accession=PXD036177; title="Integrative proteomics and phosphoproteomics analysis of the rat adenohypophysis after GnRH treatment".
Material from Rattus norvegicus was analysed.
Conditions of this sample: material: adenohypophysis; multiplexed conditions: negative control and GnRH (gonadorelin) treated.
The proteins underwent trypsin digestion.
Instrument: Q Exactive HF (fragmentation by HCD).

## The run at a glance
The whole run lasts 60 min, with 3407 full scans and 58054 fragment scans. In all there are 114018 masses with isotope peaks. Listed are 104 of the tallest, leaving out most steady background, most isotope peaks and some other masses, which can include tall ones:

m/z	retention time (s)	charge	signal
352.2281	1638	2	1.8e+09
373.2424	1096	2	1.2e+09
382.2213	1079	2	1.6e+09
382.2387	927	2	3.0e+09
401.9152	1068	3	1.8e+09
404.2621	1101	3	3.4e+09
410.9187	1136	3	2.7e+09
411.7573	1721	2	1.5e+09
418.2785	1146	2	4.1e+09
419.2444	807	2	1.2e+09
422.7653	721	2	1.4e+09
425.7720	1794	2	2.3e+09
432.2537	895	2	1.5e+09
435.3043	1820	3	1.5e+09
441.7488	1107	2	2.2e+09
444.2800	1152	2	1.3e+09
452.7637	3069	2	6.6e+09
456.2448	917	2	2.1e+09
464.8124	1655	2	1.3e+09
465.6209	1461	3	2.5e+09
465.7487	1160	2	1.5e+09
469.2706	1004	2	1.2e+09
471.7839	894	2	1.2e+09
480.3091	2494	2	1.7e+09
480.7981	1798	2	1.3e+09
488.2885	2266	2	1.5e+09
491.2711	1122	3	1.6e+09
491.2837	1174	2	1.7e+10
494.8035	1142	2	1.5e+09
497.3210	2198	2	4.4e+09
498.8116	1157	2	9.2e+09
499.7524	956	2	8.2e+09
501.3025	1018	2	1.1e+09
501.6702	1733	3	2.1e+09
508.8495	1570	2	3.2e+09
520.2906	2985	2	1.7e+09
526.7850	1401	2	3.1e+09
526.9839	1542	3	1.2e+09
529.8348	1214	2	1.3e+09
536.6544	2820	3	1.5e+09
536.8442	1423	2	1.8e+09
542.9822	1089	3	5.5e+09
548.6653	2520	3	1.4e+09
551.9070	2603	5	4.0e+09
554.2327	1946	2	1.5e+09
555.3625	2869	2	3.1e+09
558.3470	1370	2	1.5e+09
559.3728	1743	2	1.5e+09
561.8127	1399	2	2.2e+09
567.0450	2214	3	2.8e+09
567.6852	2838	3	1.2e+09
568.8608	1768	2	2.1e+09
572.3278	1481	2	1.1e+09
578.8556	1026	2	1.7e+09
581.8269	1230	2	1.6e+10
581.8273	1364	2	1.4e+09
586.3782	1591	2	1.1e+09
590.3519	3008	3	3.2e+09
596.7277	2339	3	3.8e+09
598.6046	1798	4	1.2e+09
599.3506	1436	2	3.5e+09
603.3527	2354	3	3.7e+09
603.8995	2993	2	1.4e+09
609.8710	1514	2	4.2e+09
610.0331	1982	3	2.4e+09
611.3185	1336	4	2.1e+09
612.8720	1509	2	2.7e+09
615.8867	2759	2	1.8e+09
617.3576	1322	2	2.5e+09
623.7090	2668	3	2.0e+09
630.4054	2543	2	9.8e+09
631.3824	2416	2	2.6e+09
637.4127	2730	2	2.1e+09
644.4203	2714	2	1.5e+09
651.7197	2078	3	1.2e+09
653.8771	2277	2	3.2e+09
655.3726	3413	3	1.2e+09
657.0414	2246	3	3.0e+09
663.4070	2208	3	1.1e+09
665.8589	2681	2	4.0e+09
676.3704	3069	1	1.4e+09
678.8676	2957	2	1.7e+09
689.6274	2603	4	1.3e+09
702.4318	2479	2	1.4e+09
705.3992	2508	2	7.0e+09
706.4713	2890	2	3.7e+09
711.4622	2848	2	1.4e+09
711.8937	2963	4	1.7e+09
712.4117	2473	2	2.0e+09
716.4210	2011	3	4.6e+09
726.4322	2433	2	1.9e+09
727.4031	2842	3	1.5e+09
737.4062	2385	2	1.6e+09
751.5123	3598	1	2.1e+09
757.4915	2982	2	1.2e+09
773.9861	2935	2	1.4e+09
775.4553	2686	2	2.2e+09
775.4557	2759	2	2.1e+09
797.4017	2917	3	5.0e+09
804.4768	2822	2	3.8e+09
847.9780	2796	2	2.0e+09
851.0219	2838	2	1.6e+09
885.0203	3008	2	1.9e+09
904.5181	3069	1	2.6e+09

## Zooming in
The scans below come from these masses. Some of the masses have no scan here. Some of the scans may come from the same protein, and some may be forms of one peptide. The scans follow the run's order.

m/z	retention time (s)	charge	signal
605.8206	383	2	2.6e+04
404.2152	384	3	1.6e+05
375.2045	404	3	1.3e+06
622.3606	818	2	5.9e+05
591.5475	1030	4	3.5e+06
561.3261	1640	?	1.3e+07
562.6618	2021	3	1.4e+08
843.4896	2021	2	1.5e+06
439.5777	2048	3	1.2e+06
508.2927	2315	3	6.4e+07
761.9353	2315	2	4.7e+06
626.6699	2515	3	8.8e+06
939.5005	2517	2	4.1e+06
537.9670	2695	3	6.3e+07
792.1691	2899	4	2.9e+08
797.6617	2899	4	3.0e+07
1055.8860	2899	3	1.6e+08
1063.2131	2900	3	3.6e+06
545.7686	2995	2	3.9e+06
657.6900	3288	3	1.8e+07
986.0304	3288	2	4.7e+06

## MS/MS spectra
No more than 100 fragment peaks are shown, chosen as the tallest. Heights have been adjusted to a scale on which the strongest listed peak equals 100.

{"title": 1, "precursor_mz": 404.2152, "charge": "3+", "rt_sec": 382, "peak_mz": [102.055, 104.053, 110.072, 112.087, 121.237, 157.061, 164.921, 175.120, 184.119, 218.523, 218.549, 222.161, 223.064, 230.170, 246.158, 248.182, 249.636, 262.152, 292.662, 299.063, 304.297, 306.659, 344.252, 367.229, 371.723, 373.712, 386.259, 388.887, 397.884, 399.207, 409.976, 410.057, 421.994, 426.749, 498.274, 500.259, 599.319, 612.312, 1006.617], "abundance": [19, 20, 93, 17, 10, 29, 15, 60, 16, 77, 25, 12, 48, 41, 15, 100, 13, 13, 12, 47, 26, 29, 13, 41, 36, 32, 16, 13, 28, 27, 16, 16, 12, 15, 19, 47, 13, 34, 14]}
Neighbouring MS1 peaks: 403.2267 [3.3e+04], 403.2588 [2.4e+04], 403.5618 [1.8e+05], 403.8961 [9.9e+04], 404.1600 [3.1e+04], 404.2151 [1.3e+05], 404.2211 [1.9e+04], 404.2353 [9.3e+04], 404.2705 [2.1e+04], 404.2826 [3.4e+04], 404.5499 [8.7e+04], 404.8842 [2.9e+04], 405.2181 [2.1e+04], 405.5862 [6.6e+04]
Interpretation: [+229.1629]-HMNVTHSR
Estimated confidence: 0.99
Protein: a variant or close relative of Zinc finger protein 652 (Znf652, A1L1J6)
Labelled peaks: 104.053 -> immonium M, 110.072 -> immonium H, 112.087 -> immonium R-NH3, 175.120 -> y1, 184.119 -> b1(2+), 230.170 -> cleaved tag, 249.636 -> b2(2+), 262.152 -> y2, 306.659 -> b3(2+), 367.229 -> b1, 399.207 -> y3, 498.274 -> b2, 500.259 -> y4, 599.319 -> y5, 612.312 -> b3

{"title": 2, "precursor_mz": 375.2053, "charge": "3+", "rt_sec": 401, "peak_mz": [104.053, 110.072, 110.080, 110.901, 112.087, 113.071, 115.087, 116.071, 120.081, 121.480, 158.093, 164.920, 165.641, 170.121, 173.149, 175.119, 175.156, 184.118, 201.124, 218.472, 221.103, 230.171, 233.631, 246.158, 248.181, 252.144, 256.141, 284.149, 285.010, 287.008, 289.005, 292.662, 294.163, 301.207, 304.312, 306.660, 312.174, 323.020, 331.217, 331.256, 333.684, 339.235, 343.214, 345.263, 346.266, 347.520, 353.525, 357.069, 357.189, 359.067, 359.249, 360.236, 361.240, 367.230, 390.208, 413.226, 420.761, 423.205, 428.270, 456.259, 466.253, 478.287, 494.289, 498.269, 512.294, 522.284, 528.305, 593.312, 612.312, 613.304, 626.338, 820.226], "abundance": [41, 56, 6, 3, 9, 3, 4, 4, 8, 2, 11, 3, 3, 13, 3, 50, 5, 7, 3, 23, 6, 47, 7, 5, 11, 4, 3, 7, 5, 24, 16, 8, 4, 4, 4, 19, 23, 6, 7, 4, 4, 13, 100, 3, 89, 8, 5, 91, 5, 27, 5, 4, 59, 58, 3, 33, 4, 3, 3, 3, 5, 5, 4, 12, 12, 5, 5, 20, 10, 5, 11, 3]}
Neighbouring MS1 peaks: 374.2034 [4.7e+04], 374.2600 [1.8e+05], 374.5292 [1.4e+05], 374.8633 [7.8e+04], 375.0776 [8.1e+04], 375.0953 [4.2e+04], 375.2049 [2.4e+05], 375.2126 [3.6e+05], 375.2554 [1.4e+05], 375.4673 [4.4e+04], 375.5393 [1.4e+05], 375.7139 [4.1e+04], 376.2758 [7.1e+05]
Interpretation: [+229.1629]-HMNVTHR
Estimated confidence: 0.99
Protein: Zinc finger protein 652 (Znf652, A1L1J6)
Labelled peaks: 104.053 -> immonium M, 110.072 -> immonium H, 112.087 -> immonium R-NH3, 158.093 -> y1-NH3, 175.119 -> y1, 184.118 -> b1(2+), 230.171 -> cleaved tag, 306.660 -> b3(2+), 339.235 -> a1, 367.230 -> b1, 413.226 -> y3, 494.289 -> y4-H2O, 498.269 -> b2, 512.294 -> y4, 612.312 -> b3, 626.338 -> y5

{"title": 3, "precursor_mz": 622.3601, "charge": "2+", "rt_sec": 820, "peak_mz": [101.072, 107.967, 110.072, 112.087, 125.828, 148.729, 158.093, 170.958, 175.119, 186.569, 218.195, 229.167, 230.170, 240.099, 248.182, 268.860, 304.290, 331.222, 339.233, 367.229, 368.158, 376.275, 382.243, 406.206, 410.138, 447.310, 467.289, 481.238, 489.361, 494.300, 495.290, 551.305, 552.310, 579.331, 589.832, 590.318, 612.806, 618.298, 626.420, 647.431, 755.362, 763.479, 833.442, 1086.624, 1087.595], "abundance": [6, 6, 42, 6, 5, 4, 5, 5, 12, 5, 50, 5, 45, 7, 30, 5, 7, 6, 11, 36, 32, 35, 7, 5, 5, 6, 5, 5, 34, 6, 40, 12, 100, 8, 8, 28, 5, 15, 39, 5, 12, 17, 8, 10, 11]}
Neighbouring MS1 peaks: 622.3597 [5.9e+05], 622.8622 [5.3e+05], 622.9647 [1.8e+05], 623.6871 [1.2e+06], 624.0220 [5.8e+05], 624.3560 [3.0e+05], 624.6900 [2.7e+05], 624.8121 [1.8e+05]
Interpretation: no confident match

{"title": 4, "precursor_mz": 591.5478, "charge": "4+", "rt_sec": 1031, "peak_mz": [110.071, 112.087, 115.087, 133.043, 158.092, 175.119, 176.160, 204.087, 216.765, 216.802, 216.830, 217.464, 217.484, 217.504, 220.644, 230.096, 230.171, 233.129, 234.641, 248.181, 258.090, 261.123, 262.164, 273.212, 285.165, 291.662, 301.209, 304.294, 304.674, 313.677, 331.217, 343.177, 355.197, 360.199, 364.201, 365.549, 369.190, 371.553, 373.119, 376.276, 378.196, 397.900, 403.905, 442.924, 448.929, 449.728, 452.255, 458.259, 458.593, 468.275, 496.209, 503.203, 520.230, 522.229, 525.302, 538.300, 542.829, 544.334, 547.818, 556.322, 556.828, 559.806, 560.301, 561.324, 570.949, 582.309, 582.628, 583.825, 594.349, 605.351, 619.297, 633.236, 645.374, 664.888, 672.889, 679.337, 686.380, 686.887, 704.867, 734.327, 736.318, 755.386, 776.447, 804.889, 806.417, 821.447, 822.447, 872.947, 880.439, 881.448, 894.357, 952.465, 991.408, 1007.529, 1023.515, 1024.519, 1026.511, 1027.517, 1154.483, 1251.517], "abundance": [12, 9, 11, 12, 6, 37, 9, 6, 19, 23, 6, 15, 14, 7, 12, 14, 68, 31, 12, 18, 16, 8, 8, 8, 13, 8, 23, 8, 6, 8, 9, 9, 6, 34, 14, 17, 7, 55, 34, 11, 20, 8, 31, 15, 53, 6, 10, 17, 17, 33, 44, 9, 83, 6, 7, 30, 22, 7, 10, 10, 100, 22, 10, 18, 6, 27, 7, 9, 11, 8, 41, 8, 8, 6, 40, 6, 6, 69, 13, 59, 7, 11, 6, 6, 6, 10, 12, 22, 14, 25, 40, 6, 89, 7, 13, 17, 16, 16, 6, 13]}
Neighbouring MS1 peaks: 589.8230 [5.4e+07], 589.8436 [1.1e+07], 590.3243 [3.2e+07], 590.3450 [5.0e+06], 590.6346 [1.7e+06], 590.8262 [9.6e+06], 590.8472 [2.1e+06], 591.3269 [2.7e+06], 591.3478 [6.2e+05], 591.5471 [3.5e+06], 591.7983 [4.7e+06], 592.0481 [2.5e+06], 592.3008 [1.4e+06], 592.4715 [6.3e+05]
Interpretation: [+229.1629]-THTGEK[+229.1629]PYPC[+57.0215]DVC[+57.0215]GQR
Estimated confidence: 0.99
Protein: Zinc finger protein 652 (Znf652, A1L1J6)
Labelled peaks: 110.071 -> immonium H, 112.087 -> immonium R-NH3, 133.043 -> immonium C(cam), 158.092 -> y1-NH3, 175.119 -> y1, 230.096 -> int. PC[+57.0215]-CO, 230.171 -> cleaved tag, 233.129 -> int. PY-CO, 234.641 -> b2(2+), 258.090 -> int. PC[+57.0215], 261.123 -> int. PY, 285.165 -> b3(2+), 304.674 -> b4-H2O(2+), 313.677 -> b4(2+), 331.217 -> b1, 343.177 -> y3-NH3, 360.199 -> y3, 369.190 -> b5-H2O(2+), 371.553 -> b6(3+), 373.119 -> int. PC[+57.0215]D, 378.196 -> b5(2+), 403.905 -> b7(3+), 458.259 -> b8(3+), 458.593 -> b8(3+) isotope, 468.275 -> b2, 496.209 -> y8(2+), 503.203 -> y4-NH3, 520.230 -> y4, 547.818 -> b6-H2O(2+), 556.828 -> b6(2+), 605.351 -> b7(2+), 619.297 -> y5, 633.236 -> int. PYPC[+57.0215]D, 645.374 -> int. TGEK[+229.1629], 686.887 -> b8(2+), 734.327 -> y6, 755.386 -> b5, 804.889 -> y11(2+), 806.417 -> b10-H2O(2+), 872.947 -> b11(2+), 894.357 -> y7, 991.408 -> y8, 1154.483 -> y9, 1251.517 -> y10

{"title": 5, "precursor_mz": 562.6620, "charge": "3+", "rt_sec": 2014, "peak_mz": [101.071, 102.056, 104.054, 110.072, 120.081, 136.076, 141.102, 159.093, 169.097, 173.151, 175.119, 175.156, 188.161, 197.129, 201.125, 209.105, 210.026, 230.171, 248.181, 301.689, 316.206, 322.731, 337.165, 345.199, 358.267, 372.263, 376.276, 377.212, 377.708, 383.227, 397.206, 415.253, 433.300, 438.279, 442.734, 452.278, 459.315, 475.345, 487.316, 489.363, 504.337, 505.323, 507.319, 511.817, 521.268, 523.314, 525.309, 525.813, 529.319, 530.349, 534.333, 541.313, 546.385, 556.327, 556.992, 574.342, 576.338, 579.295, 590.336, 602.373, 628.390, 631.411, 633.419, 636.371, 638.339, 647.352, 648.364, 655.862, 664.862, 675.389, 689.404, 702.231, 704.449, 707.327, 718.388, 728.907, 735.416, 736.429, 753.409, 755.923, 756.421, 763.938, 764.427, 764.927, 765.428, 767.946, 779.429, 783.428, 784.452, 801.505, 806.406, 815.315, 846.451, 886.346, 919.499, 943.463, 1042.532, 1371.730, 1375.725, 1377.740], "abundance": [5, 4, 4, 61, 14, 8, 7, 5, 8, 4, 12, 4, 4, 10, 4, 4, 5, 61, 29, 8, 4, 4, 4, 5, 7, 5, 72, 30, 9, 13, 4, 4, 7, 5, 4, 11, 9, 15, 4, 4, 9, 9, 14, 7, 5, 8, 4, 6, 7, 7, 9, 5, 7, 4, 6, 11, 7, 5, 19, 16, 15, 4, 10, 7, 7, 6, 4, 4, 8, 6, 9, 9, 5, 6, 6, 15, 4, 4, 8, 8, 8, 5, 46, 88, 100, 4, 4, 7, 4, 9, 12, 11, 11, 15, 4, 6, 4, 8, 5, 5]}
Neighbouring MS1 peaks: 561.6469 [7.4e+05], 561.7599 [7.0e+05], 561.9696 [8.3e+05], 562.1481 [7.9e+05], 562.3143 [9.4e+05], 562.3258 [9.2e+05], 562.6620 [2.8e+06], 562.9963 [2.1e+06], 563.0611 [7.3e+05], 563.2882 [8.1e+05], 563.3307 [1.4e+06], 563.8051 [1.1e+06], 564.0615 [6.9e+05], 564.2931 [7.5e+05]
Interpretation: [+229.1629]-GK[+229.1629]VC[+57.0215]FEMK[+229.1629]
Estimated confidence: 0.99
Protein: Heterogeneous nuclear ribonucleoprotein U (Hnrnpu, Q6IMY8)
Labelled peaks: 102.056 -> immonium E, 104.054 -> immonium M, 120.081 -> immonium F, 230.171 -> cleaved tag, 322.731 -> b2(2+), 358.267 -> y1-H2O, 372.263 -> b3(2+), 376.276 -> y1, 452.278 -> b4(2+), 507.319 -> y2, 525.813 -> b5(2+), 556.992 -> prec-NH3(3+), 590.336 -> b6(2+), 636.371 -> y3, 647.352 -> b7-NH3(2+), 655.862 -> b7(2+), 765.428 -> y4-H2O, 783.428 -> y4, 943.463 -> y5, 1042.532 -> y6
Probable second peptide in the scan: [+229.1629]-GIEVHIVADATSSR/3 at m/z 561.98, with 175.119 -> y1, 521.268 -> y5, 529.319 -> b3, 628.390 -> b4, 806.406 -> y8

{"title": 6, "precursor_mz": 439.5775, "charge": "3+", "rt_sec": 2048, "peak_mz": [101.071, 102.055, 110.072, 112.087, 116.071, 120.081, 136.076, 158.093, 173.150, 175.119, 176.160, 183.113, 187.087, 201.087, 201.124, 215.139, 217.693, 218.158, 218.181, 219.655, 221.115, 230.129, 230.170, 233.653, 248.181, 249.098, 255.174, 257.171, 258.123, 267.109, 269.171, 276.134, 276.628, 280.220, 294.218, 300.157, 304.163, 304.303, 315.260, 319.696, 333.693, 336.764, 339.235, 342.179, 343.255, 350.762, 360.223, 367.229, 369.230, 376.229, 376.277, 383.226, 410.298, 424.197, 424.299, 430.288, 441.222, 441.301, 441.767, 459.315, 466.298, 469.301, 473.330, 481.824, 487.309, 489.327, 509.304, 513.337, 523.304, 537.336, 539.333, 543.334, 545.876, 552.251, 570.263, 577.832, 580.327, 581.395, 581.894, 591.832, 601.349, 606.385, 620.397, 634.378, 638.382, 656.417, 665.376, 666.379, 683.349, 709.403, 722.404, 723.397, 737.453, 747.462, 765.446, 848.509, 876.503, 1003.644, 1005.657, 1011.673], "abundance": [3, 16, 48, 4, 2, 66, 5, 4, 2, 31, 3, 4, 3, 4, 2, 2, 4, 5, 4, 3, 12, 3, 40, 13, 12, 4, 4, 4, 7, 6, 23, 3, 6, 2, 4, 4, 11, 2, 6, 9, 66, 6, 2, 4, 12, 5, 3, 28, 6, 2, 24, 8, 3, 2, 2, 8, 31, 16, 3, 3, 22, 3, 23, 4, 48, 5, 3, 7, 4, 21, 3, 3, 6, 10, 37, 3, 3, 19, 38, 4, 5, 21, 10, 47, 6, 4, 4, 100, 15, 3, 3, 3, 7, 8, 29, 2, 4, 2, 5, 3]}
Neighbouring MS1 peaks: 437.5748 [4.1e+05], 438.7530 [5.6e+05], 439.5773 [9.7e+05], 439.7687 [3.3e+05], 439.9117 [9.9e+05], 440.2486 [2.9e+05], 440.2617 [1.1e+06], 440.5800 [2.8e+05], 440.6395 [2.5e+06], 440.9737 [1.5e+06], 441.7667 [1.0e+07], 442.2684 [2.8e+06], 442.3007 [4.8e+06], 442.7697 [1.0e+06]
Interpretation: [+229.1629]-LSGFLEHER
Estimated confidence: 0.99
Protein: Sperm antigen with calponin homology and coiled-coil domains 1 (Specc1, A0A0G2K5D7)
Labelled peaks: 102.055 -> immonium E, 110.072 -> immonium H, 112.087 -> immonium R-NH3, 120.081 -> immonium F, 158.093 -> y1-NH3, 175.119 -> y1, 221.115 -> y3(2+), 230.170 -> cleaved tag, 276.628 -> y4-H2O(2+), 304.163 -> y2, 315.260 -> a1, 342.179 -> y5(2+), 343.255 -> b1, 424.197 -> y3-NH3, 430.288 -> b2, 441.222 -> y3, 459.315 -> a3, 469.301 -> b3-H2O, 487.309 -> b3, 552.251 -> y4-H2O, 570.263 -> y4, 606.385 -> a4, 634.378 -> b4, 683.349 -> y5, 747.462 -> b5, 848.509 -> a6, 876.503 -> b6

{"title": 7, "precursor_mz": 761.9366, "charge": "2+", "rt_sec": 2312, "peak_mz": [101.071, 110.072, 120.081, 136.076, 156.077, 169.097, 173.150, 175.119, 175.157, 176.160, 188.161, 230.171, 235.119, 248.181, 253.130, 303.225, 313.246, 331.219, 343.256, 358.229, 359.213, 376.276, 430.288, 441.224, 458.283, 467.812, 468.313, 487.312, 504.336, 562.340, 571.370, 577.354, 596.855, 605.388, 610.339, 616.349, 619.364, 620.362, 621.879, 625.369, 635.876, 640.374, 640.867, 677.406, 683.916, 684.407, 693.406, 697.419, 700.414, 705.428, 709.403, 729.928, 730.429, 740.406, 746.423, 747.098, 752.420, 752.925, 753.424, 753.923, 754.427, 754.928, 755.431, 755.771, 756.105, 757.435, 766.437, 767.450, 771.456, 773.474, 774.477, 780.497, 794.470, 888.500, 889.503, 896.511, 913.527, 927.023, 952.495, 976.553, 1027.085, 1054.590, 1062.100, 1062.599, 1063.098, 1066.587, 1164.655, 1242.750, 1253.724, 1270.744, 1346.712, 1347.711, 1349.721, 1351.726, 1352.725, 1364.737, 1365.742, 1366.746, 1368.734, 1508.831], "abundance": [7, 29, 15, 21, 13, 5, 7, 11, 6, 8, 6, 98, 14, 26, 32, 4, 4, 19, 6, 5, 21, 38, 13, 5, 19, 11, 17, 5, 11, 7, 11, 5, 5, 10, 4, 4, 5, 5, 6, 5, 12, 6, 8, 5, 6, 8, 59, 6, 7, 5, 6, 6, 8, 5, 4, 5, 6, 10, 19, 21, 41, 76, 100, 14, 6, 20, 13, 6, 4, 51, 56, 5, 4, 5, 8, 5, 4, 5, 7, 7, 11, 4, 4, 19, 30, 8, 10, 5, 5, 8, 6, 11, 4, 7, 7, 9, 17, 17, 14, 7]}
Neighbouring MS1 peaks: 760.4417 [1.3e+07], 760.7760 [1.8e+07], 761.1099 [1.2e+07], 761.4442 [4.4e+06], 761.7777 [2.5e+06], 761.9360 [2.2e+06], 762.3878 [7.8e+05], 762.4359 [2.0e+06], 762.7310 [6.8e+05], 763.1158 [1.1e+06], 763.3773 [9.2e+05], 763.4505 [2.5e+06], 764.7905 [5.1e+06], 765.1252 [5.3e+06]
Interpretation: [+229.1629]-EVLADRPLFPH
Estimated confidence: 0.99
Protein: Heterogeneous nuclear ribonucleoprotein U (Hnrnpu, Q6IMY8)
Labelled peaks: 110.072 -> immonium H, 120.081 -> immonium F, 156.077 -> y1, 230.171 -> cleaved tag, 235.119 -> y2-H2O, 253.130 -> y2, 331.219 -> a1, 359.213 -> b1, 430.288 -> a2, 458.283 -> b2, 562.340 -> b8(2+), 571.370 -> b3, 610.339 -> y5, 635.876 -> b9(2+), 684.407 -> b10(2+), 752.925 -> prec-H2O(2+), 753.424 -> prec-NH3(2+), 753.923 -> prec-NH3(2+) isotope, 757.435 -> b5, 766.437 -> y6, 896.511 -> b6-NH3, 913.527 -> b6, 952.495 -> y8, 1164.655 -> y10, 1242.750 -> a9, 1253.724 -> b9-NH3, 1270.744 -> b9

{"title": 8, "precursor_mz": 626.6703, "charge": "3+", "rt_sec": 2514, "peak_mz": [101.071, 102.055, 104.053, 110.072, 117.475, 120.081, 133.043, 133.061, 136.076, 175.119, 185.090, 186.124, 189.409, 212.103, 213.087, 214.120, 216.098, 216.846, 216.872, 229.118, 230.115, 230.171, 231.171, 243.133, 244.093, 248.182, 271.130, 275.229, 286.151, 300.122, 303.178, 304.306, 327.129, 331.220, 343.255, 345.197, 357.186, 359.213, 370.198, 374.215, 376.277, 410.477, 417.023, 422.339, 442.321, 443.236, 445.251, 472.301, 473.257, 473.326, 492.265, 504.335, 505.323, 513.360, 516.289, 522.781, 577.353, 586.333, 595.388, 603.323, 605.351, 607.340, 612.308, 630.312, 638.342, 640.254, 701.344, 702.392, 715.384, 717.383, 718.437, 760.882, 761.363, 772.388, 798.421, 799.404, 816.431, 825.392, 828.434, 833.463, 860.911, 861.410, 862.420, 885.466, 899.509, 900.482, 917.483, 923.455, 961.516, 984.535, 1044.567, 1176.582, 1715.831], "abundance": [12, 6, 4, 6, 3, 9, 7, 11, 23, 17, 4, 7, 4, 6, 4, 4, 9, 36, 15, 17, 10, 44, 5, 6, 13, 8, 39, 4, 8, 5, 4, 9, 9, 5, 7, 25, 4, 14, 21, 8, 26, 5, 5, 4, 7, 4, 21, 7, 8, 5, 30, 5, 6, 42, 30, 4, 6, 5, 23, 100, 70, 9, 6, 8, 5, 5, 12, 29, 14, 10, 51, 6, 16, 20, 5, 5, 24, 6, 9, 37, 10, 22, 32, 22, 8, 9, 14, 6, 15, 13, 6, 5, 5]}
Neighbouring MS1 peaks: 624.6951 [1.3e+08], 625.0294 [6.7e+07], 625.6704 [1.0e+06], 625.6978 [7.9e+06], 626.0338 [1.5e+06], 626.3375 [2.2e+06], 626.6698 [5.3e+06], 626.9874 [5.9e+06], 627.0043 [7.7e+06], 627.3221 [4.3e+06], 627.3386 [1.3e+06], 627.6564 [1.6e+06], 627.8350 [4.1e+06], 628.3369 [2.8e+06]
Interpretation: [+229.1629]-N[+0.9840]FILDQTNVSAAAQR
Estimated confidence: 0.99
Protein: Heterogeneous nuclear ribonucleoprotein U (Hnrnpu, Q6IMY8)
Labelled peaks: 101.071 -> immonium Q, 120.081 -> immonium F, 175.119 -> y1, 212.103 -> int. SAA-H2O, 214.120 -> int. AAA, 230.115 -> int. SAA, 230.171 -> cleaved tag, 231.171 -> cleaved tag isotope, 286.151 -> y2-NH3, 303.178 -> y2, 345.197 -> b1, 357.186 -> y3-NH3, 374.215 -> y3, 445.251 -> y4, 492.265 -> b2, 516.289 -> y5, 577.353 -> a3, 603.323 -> y6, 605.351 -> b3, 702.392 -> y7, 718.437 -> b4, 798.421 -> y8-H2O, 799.404 -> y8-NH3, 816.431 -> y8, 833.463 -> b5, 917.483 -> y9, 961.516 -> b6, 1044.567 -> b7-H2O

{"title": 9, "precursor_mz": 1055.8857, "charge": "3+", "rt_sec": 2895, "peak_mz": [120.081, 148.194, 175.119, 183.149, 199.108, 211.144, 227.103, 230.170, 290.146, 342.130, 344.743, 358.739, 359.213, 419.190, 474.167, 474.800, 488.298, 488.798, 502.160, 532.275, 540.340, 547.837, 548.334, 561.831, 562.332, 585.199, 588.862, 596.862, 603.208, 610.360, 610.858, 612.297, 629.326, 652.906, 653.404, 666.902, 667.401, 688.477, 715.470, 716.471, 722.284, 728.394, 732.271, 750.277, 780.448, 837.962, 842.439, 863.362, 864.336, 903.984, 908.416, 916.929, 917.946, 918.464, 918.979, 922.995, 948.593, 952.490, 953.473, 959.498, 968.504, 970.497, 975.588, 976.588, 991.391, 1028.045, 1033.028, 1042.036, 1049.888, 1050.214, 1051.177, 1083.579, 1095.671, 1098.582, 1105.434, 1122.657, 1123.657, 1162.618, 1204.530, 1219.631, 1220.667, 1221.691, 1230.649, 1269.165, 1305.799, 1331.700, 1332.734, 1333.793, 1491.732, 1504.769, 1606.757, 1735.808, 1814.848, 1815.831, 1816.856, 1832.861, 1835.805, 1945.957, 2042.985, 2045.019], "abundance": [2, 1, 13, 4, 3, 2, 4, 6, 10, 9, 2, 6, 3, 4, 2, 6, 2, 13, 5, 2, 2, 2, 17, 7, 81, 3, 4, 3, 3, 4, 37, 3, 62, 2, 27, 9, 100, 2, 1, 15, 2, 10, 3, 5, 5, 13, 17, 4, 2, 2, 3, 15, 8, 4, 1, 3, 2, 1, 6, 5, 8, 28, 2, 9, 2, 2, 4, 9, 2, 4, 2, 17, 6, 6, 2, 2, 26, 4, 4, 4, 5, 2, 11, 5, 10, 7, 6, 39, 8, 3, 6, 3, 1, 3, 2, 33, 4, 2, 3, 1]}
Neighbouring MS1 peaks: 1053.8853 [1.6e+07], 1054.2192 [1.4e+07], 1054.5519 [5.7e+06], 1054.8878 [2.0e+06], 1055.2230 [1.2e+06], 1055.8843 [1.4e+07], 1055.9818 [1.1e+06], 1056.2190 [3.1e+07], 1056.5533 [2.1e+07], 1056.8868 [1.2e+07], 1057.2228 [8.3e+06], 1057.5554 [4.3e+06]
Interpretation: [+229.1629]-EK[+229.1629]PYFPIPEDC[+57.0215]TFIQNVPLEDR
Estimated confidence: 0.99
Protein: Heterogeneous nuclear ribonucleoprotein U (Hnrnpu, Q6IMY8)
Labelled peaks: 120.081 -> immonium F, 175.119 -> y1, 183.149 -> int. PI-CO, 199.108 -> int. PE-CO, 211.144 -> int. PI, 227.103 -> int. PE, 230.170 -> cleaved tag, 290.146 -> y2, 342.130 -> int. PED, 358.739 -> b2(2+), 359.213 -> b1, 419.190 -> y3, 488.798 -> b4(2+), 502.160 -> int. PEDC[+57.0215], 532.275 -> y4, 562.332 -> b5(2+), 603.208 -> int. PEDC[+57.0215]T, 610.858 -> b6(2+), 612.297 -> y5-NH3, 629.326 -> y5, 667.401 -> b7(2+), 688.477 -> a2, 716.471 -> b2, 728.394 -> y6, 750.277 -> int. PEDC[+57.0215]TF, 780.448 -> b9(2+), 837.962 -> b10(2+), 842.439 -> y7, 908.416 -> y15-NH3(2+), 916.929 -> y15(2+), 948.593 -> a4, 952.490 -> y8-H2O, 953.473 -> y8-NH3, 959.498 -> b12-H2O(2+), 968.504 -> b12(2+), 970.497 -> y8, 976.588 -> b4, 1033.028 -> b13-H2O(2+), 1042.036 -> b13(2+), 1049.888 -> prec-H2O(3+), 1050.214 -> prec-NH3(3+), 1083.579 -> y9, 1098.582 -> b14(2+), 1123.657 -> b5, 1162.618 -> b15(2+), 1219.631 -> b16(2+), 1230.649 -> y10, 1269.165 -> b17(2+), 1305.799 -> a7, 1331.700 -> y11, 1333.793 -> b7, 1491.732 -> y12, 1606.757 -> y13, 1735.808 -> y14, 1814.848 -> y15-H2O, 1815.831 -> y15-NH3, 1832.861 -> y15, 2042.985 -> y17

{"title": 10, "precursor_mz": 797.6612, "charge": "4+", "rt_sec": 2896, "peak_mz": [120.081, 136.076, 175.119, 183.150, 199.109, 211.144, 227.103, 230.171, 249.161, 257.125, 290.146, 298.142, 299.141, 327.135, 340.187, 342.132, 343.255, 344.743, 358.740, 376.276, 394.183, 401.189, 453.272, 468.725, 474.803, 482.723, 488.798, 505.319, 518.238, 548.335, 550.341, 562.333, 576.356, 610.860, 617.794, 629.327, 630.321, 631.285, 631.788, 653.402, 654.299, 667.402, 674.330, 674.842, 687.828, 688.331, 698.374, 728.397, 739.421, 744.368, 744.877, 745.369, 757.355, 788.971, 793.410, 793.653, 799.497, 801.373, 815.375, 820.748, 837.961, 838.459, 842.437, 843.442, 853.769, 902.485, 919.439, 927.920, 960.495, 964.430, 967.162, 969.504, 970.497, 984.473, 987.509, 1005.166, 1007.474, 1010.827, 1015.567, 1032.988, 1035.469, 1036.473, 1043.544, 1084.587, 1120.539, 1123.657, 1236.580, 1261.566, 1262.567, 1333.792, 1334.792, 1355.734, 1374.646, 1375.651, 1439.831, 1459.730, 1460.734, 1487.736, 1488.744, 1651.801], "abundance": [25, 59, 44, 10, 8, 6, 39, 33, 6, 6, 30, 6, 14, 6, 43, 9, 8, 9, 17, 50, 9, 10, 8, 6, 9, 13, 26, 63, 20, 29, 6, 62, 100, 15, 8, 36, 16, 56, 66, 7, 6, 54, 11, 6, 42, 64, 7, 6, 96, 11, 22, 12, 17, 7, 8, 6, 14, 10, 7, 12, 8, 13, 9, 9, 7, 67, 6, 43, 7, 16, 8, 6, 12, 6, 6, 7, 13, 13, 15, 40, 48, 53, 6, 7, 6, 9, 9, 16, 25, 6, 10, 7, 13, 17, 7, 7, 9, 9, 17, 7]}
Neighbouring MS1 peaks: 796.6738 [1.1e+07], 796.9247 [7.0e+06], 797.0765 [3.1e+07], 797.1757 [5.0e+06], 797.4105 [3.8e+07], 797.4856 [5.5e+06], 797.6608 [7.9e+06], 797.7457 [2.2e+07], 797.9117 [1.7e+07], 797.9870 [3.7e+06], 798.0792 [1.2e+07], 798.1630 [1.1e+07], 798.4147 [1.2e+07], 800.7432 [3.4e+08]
Interpretation: unidentified

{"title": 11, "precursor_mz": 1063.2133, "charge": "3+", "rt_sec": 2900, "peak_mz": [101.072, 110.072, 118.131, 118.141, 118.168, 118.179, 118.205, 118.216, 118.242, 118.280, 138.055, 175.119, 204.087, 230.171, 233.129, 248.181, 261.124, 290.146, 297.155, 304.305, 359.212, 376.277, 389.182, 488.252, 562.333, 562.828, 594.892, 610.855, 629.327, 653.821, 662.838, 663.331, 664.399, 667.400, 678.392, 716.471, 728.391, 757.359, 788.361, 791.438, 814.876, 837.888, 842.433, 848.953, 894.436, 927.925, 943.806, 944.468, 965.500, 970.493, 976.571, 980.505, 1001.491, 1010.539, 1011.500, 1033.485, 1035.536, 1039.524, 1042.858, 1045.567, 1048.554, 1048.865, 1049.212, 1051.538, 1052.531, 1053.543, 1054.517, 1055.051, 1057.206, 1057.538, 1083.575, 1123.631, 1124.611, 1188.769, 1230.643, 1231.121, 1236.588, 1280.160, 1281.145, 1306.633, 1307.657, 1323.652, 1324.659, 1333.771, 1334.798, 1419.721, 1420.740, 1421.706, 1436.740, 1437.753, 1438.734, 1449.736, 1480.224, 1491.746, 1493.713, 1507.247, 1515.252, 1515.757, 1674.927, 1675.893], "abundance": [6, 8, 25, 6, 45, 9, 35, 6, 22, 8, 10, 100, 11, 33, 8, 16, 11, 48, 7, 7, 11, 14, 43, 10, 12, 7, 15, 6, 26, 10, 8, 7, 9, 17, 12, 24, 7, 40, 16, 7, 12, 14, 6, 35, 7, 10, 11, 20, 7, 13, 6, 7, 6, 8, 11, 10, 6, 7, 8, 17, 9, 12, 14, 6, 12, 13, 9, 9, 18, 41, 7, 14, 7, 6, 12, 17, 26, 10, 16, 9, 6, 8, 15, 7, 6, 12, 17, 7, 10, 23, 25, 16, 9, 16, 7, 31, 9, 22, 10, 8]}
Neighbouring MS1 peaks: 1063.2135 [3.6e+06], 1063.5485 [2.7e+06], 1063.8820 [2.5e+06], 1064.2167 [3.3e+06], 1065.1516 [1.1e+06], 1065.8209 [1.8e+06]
Compared with scan 9, this peptide measures about 21.98 Da heavier. Shared peaks include scan 9's y2, y5, y6, y7, y8, y9, y10 and y12. Shifted by that mass, divided by the ion's charge: that scan's b10(2+) to 848.953, b17(2+) to 1280.160, y15(2+) to 927.925.
Interpretation: [+229.1629]-EK[+229.1629]PYFPIPEDC[+57.0215]TFIQNVPLEDR + a sodium ion in place of a proton (+21.982 Da) (site open)
Estimated confidence: 0.90
Protein: Heterogeneous nuclear ribonucleoprotein U (Hnrnpu, Q6IMY8)
Labelled peaks: 101.072 -> immonium Q, 175.119 -> y1, 230.171 -> cleaved tag, 290.146 -> y2, 359.212 -> b1, 562.333 -> b5(2+), 610.855 -> b6(2+), 629.327 -> y5, 667.400 -> b7(2+), 716.471 -> b2, 728.391 -> y6, 814.876 -> y13(2+), 842.433 -> y7, 848.953 -> b10(2+), 927.925 -> y15(2+), 943.806 -> y21(3+), 970.493 -> y8, 976.571 -> b4, 1057.206 -> prec-H2O(3+), 1057.538 -> prec-NH3(3+), 1083.575 -> y9, 1230.643 -> y10, 1236.588 -> y20(2+), 1280.160 -> b17(2+), 1333.771 -> b7, 1449.736 -> b20(2+), 1491.746 -> y12, 1507.247 -> b21(2+)

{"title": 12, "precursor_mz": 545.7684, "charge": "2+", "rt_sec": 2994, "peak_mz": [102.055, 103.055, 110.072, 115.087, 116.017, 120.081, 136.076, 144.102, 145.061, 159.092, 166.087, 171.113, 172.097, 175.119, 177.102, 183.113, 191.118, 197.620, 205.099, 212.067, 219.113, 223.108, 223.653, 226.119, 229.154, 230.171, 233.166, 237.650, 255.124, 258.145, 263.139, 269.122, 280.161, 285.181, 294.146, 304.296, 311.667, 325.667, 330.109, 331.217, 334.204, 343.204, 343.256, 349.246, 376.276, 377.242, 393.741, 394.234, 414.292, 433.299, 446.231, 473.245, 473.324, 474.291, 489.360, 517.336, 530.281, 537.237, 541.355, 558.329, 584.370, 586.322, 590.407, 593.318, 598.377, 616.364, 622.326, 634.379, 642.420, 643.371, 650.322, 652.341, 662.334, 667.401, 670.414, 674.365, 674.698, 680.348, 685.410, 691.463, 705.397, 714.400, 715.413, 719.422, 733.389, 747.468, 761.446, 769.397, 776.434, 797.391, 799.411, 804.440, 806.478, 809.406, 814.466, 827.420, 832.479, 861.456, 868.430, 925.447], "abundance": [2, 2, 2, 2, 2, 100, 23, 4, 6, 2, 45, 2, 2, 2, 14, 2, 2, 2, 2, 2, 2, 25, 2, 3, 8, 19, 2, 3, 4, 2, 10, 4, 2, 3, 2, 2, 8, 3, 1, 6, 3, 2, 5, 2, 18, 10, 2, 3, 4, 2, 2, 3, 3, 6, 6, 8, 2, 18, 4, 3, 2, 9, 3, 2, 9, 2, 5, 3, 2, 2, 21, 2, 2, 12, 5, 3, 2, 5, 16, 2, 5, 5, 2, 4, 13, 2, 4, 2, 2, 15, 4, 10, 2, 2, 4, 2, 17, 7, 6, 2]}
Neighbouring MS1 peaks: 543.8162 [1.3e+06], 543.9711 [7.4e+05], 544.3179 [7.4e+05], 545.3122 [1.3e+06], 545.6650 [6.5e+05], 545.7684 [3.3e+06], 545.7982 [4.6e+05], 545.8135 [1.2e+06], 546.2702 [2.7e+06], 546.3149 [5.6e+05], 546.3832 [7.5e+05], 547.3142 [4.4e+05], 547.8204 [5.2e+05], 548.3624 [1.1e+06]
Interpretation: [+229.1629]-M[+15.9949]C[+57.0215]LFAGF
Estimated confidence: 0.95
Protein: Heterogeneous nuclear ribonucleoprotein U (Hnrnpu, Q6IMY8)
Labelled peaks: 120.081 -> immonium F, 166.087 -> y1, 205.099 -> y2-H2O, 223.108 -> y2, 230.171 -> cleaved tag, 294.146 -> y3, 537.237 -> b2, 586.322 -> b3-CH4SO, 622.326 -> a3, 650.322 -> b3, 733.389 -> b4-CH4SO, 769.397 -> a4, 797.391 -> b4, 861.456 -> b6-CH4SO, 868.430 -> b5, 925.447 -> b6

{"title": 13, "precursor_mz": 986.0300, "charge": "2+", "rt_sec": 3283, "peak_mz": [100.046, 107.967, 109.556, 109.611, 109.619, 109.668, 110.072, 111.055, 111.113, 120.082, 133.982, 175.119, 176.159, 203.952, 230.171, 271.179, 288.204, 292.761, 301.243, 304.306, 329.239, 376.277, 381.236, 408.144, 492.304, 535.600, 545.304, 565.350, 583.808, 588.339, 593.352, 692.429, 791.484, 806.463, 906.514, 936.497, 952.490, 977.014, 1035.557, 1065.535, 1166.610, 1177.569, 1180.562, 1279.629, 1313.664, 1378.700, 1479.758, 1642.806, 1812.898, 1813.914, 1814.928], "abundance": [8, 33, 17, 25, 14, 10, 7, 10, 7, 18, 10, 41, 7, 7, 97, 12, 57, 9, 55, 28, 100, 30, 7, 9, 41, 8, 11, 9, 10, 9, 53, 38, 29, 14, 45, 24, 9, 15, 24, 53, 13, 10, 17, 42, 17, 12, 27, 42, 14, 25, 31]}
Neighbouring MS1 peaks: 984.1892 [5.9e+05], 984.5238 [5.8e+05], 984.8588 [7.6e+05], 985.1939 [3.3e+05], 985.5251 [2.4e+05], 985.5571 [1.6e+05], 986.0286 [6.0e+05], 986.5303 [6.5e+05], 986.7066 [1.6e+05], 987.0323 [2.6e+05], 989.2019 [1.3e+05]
Interpretation: [+229.1629]-VYTVVDEMFLAGEIR
Estimated confidence: 0.99
Protein: AP-2 complex subunit sigma (Ap2s1, P62744)
Labelled peaks: 120.082 -> immonium F, 175.119 -> y1, 230.171 -> cleaved tag, 271.179 -> y2-NH3, 288.204 -> y2, 301.243 -> a1, 329.239 -> b1, 492.304 -> b2, 545.304 -> y5, 565.350 -> a3, 593.352 -> b3, 692.429 -> b4, 791.484 -> b5, 906.514 -> b6, 936.497 -> y8, 977.014 -> prec-H2O(2+), 1035.557 -> b7, 1065.535 -> y9, 1166.610 -> b8, 1180.562 -> y10, 1279.629 -> y11, 1313.664 -> b9, 1378.700 -> y12, 1479.758 -> y13, 1642.806 -> y14

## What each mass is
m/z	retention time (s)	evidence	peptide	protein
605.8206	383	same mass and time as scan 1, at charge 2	[+229.1629]-HMNVTHSR	a variant or close relative of Znf652
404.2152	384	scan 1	[+229.1629]-HMNVTHSR	a variant or close relative of Znf652
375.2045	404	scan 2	[+229.1629]-HMNVTHR	Znf652
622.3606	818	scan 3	unknown	-
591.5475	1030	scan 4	[+229.1629]-THTGEK[+229.1629]PYPC[+57.0215]DVC[+57.0215]GQR	Znf652
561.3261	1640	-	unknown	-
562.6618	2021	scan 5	[+229.1629]-GK[+229.1629]VC[+57.0215]FEMK[+229.1629]	Hnrnpu
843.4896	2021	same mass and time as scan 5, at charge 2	[+229.1629]-GK[+229.1629]VC[+57.0215]FEMK[+229.1629]	Hnrnpu
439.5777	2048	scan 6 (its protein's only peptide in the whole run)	[+229.1629]-LSGFLEHER	Specc1 (rests on one peptide)
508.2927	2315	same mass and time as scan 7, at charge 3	[+229.1629]-EVLADRPLFPH	Hnrnpu
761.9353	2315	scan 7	[+229.1629]-EVLADRPLFPH	Hnrnpu
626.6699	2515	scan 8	[+229.1629]-N[+0.9840]FILDQTNVSAAAQR	Hnrnpu
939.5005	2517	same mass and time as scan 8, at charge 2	[+229.1629]-N[+0.9840]FILDQTNVSAAAQR	Hnrnpu
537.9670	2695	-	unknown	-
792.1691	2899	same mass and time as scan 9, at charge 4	[+229.1629]-EK[+229.1629]PYFPIPEDC[+57.0215]TFIQNVPLEDR	Hnrnpu
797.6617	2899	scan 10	unknown	-
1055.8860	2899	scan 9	[+229.1629]-EK[+229.1629]PYFPIPEDC[+57.0215]TFIQNVPLEDR	Hnrnpu
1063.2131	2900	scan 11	[+229.1629]-EK[+229.1629]PYFPIPEDC[+57.0215]TFIQNVPLEDR plus a sodium ion in place of a proton (+21.982 Da), site not determined	Hnrnpu
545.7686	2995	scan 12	[+229.1629]-M[+15.9949]C[+57.0215]LFAGF	Hnrnpu
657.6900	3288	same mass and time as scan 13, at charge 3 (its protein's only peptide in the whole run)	[+229.1629]-VYTVVDEMFLAGEIR	Ap2s1 (rests on one peptide)
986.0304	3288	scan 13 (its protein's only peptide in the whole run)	[+229.1629]-VYTVVDEMFLAGEIR	Ap2s1 (rests on one peptide)

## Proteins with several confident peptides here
- Scans 1, 2 and 4: 3 peptides of Zinc finger protein 652 (Znf652, A1L1J6) or of its close relatives.
- Scans 5, 7, 8, 9, 11 and 12: 5 peptides of Heterogeneous nuclear ribonucleoprotein U (Hnrnpu, Q6IMY8). These scans cover residues 306-313, 411-421, 437-458, 550-564 and 567-573 of its 798 residues.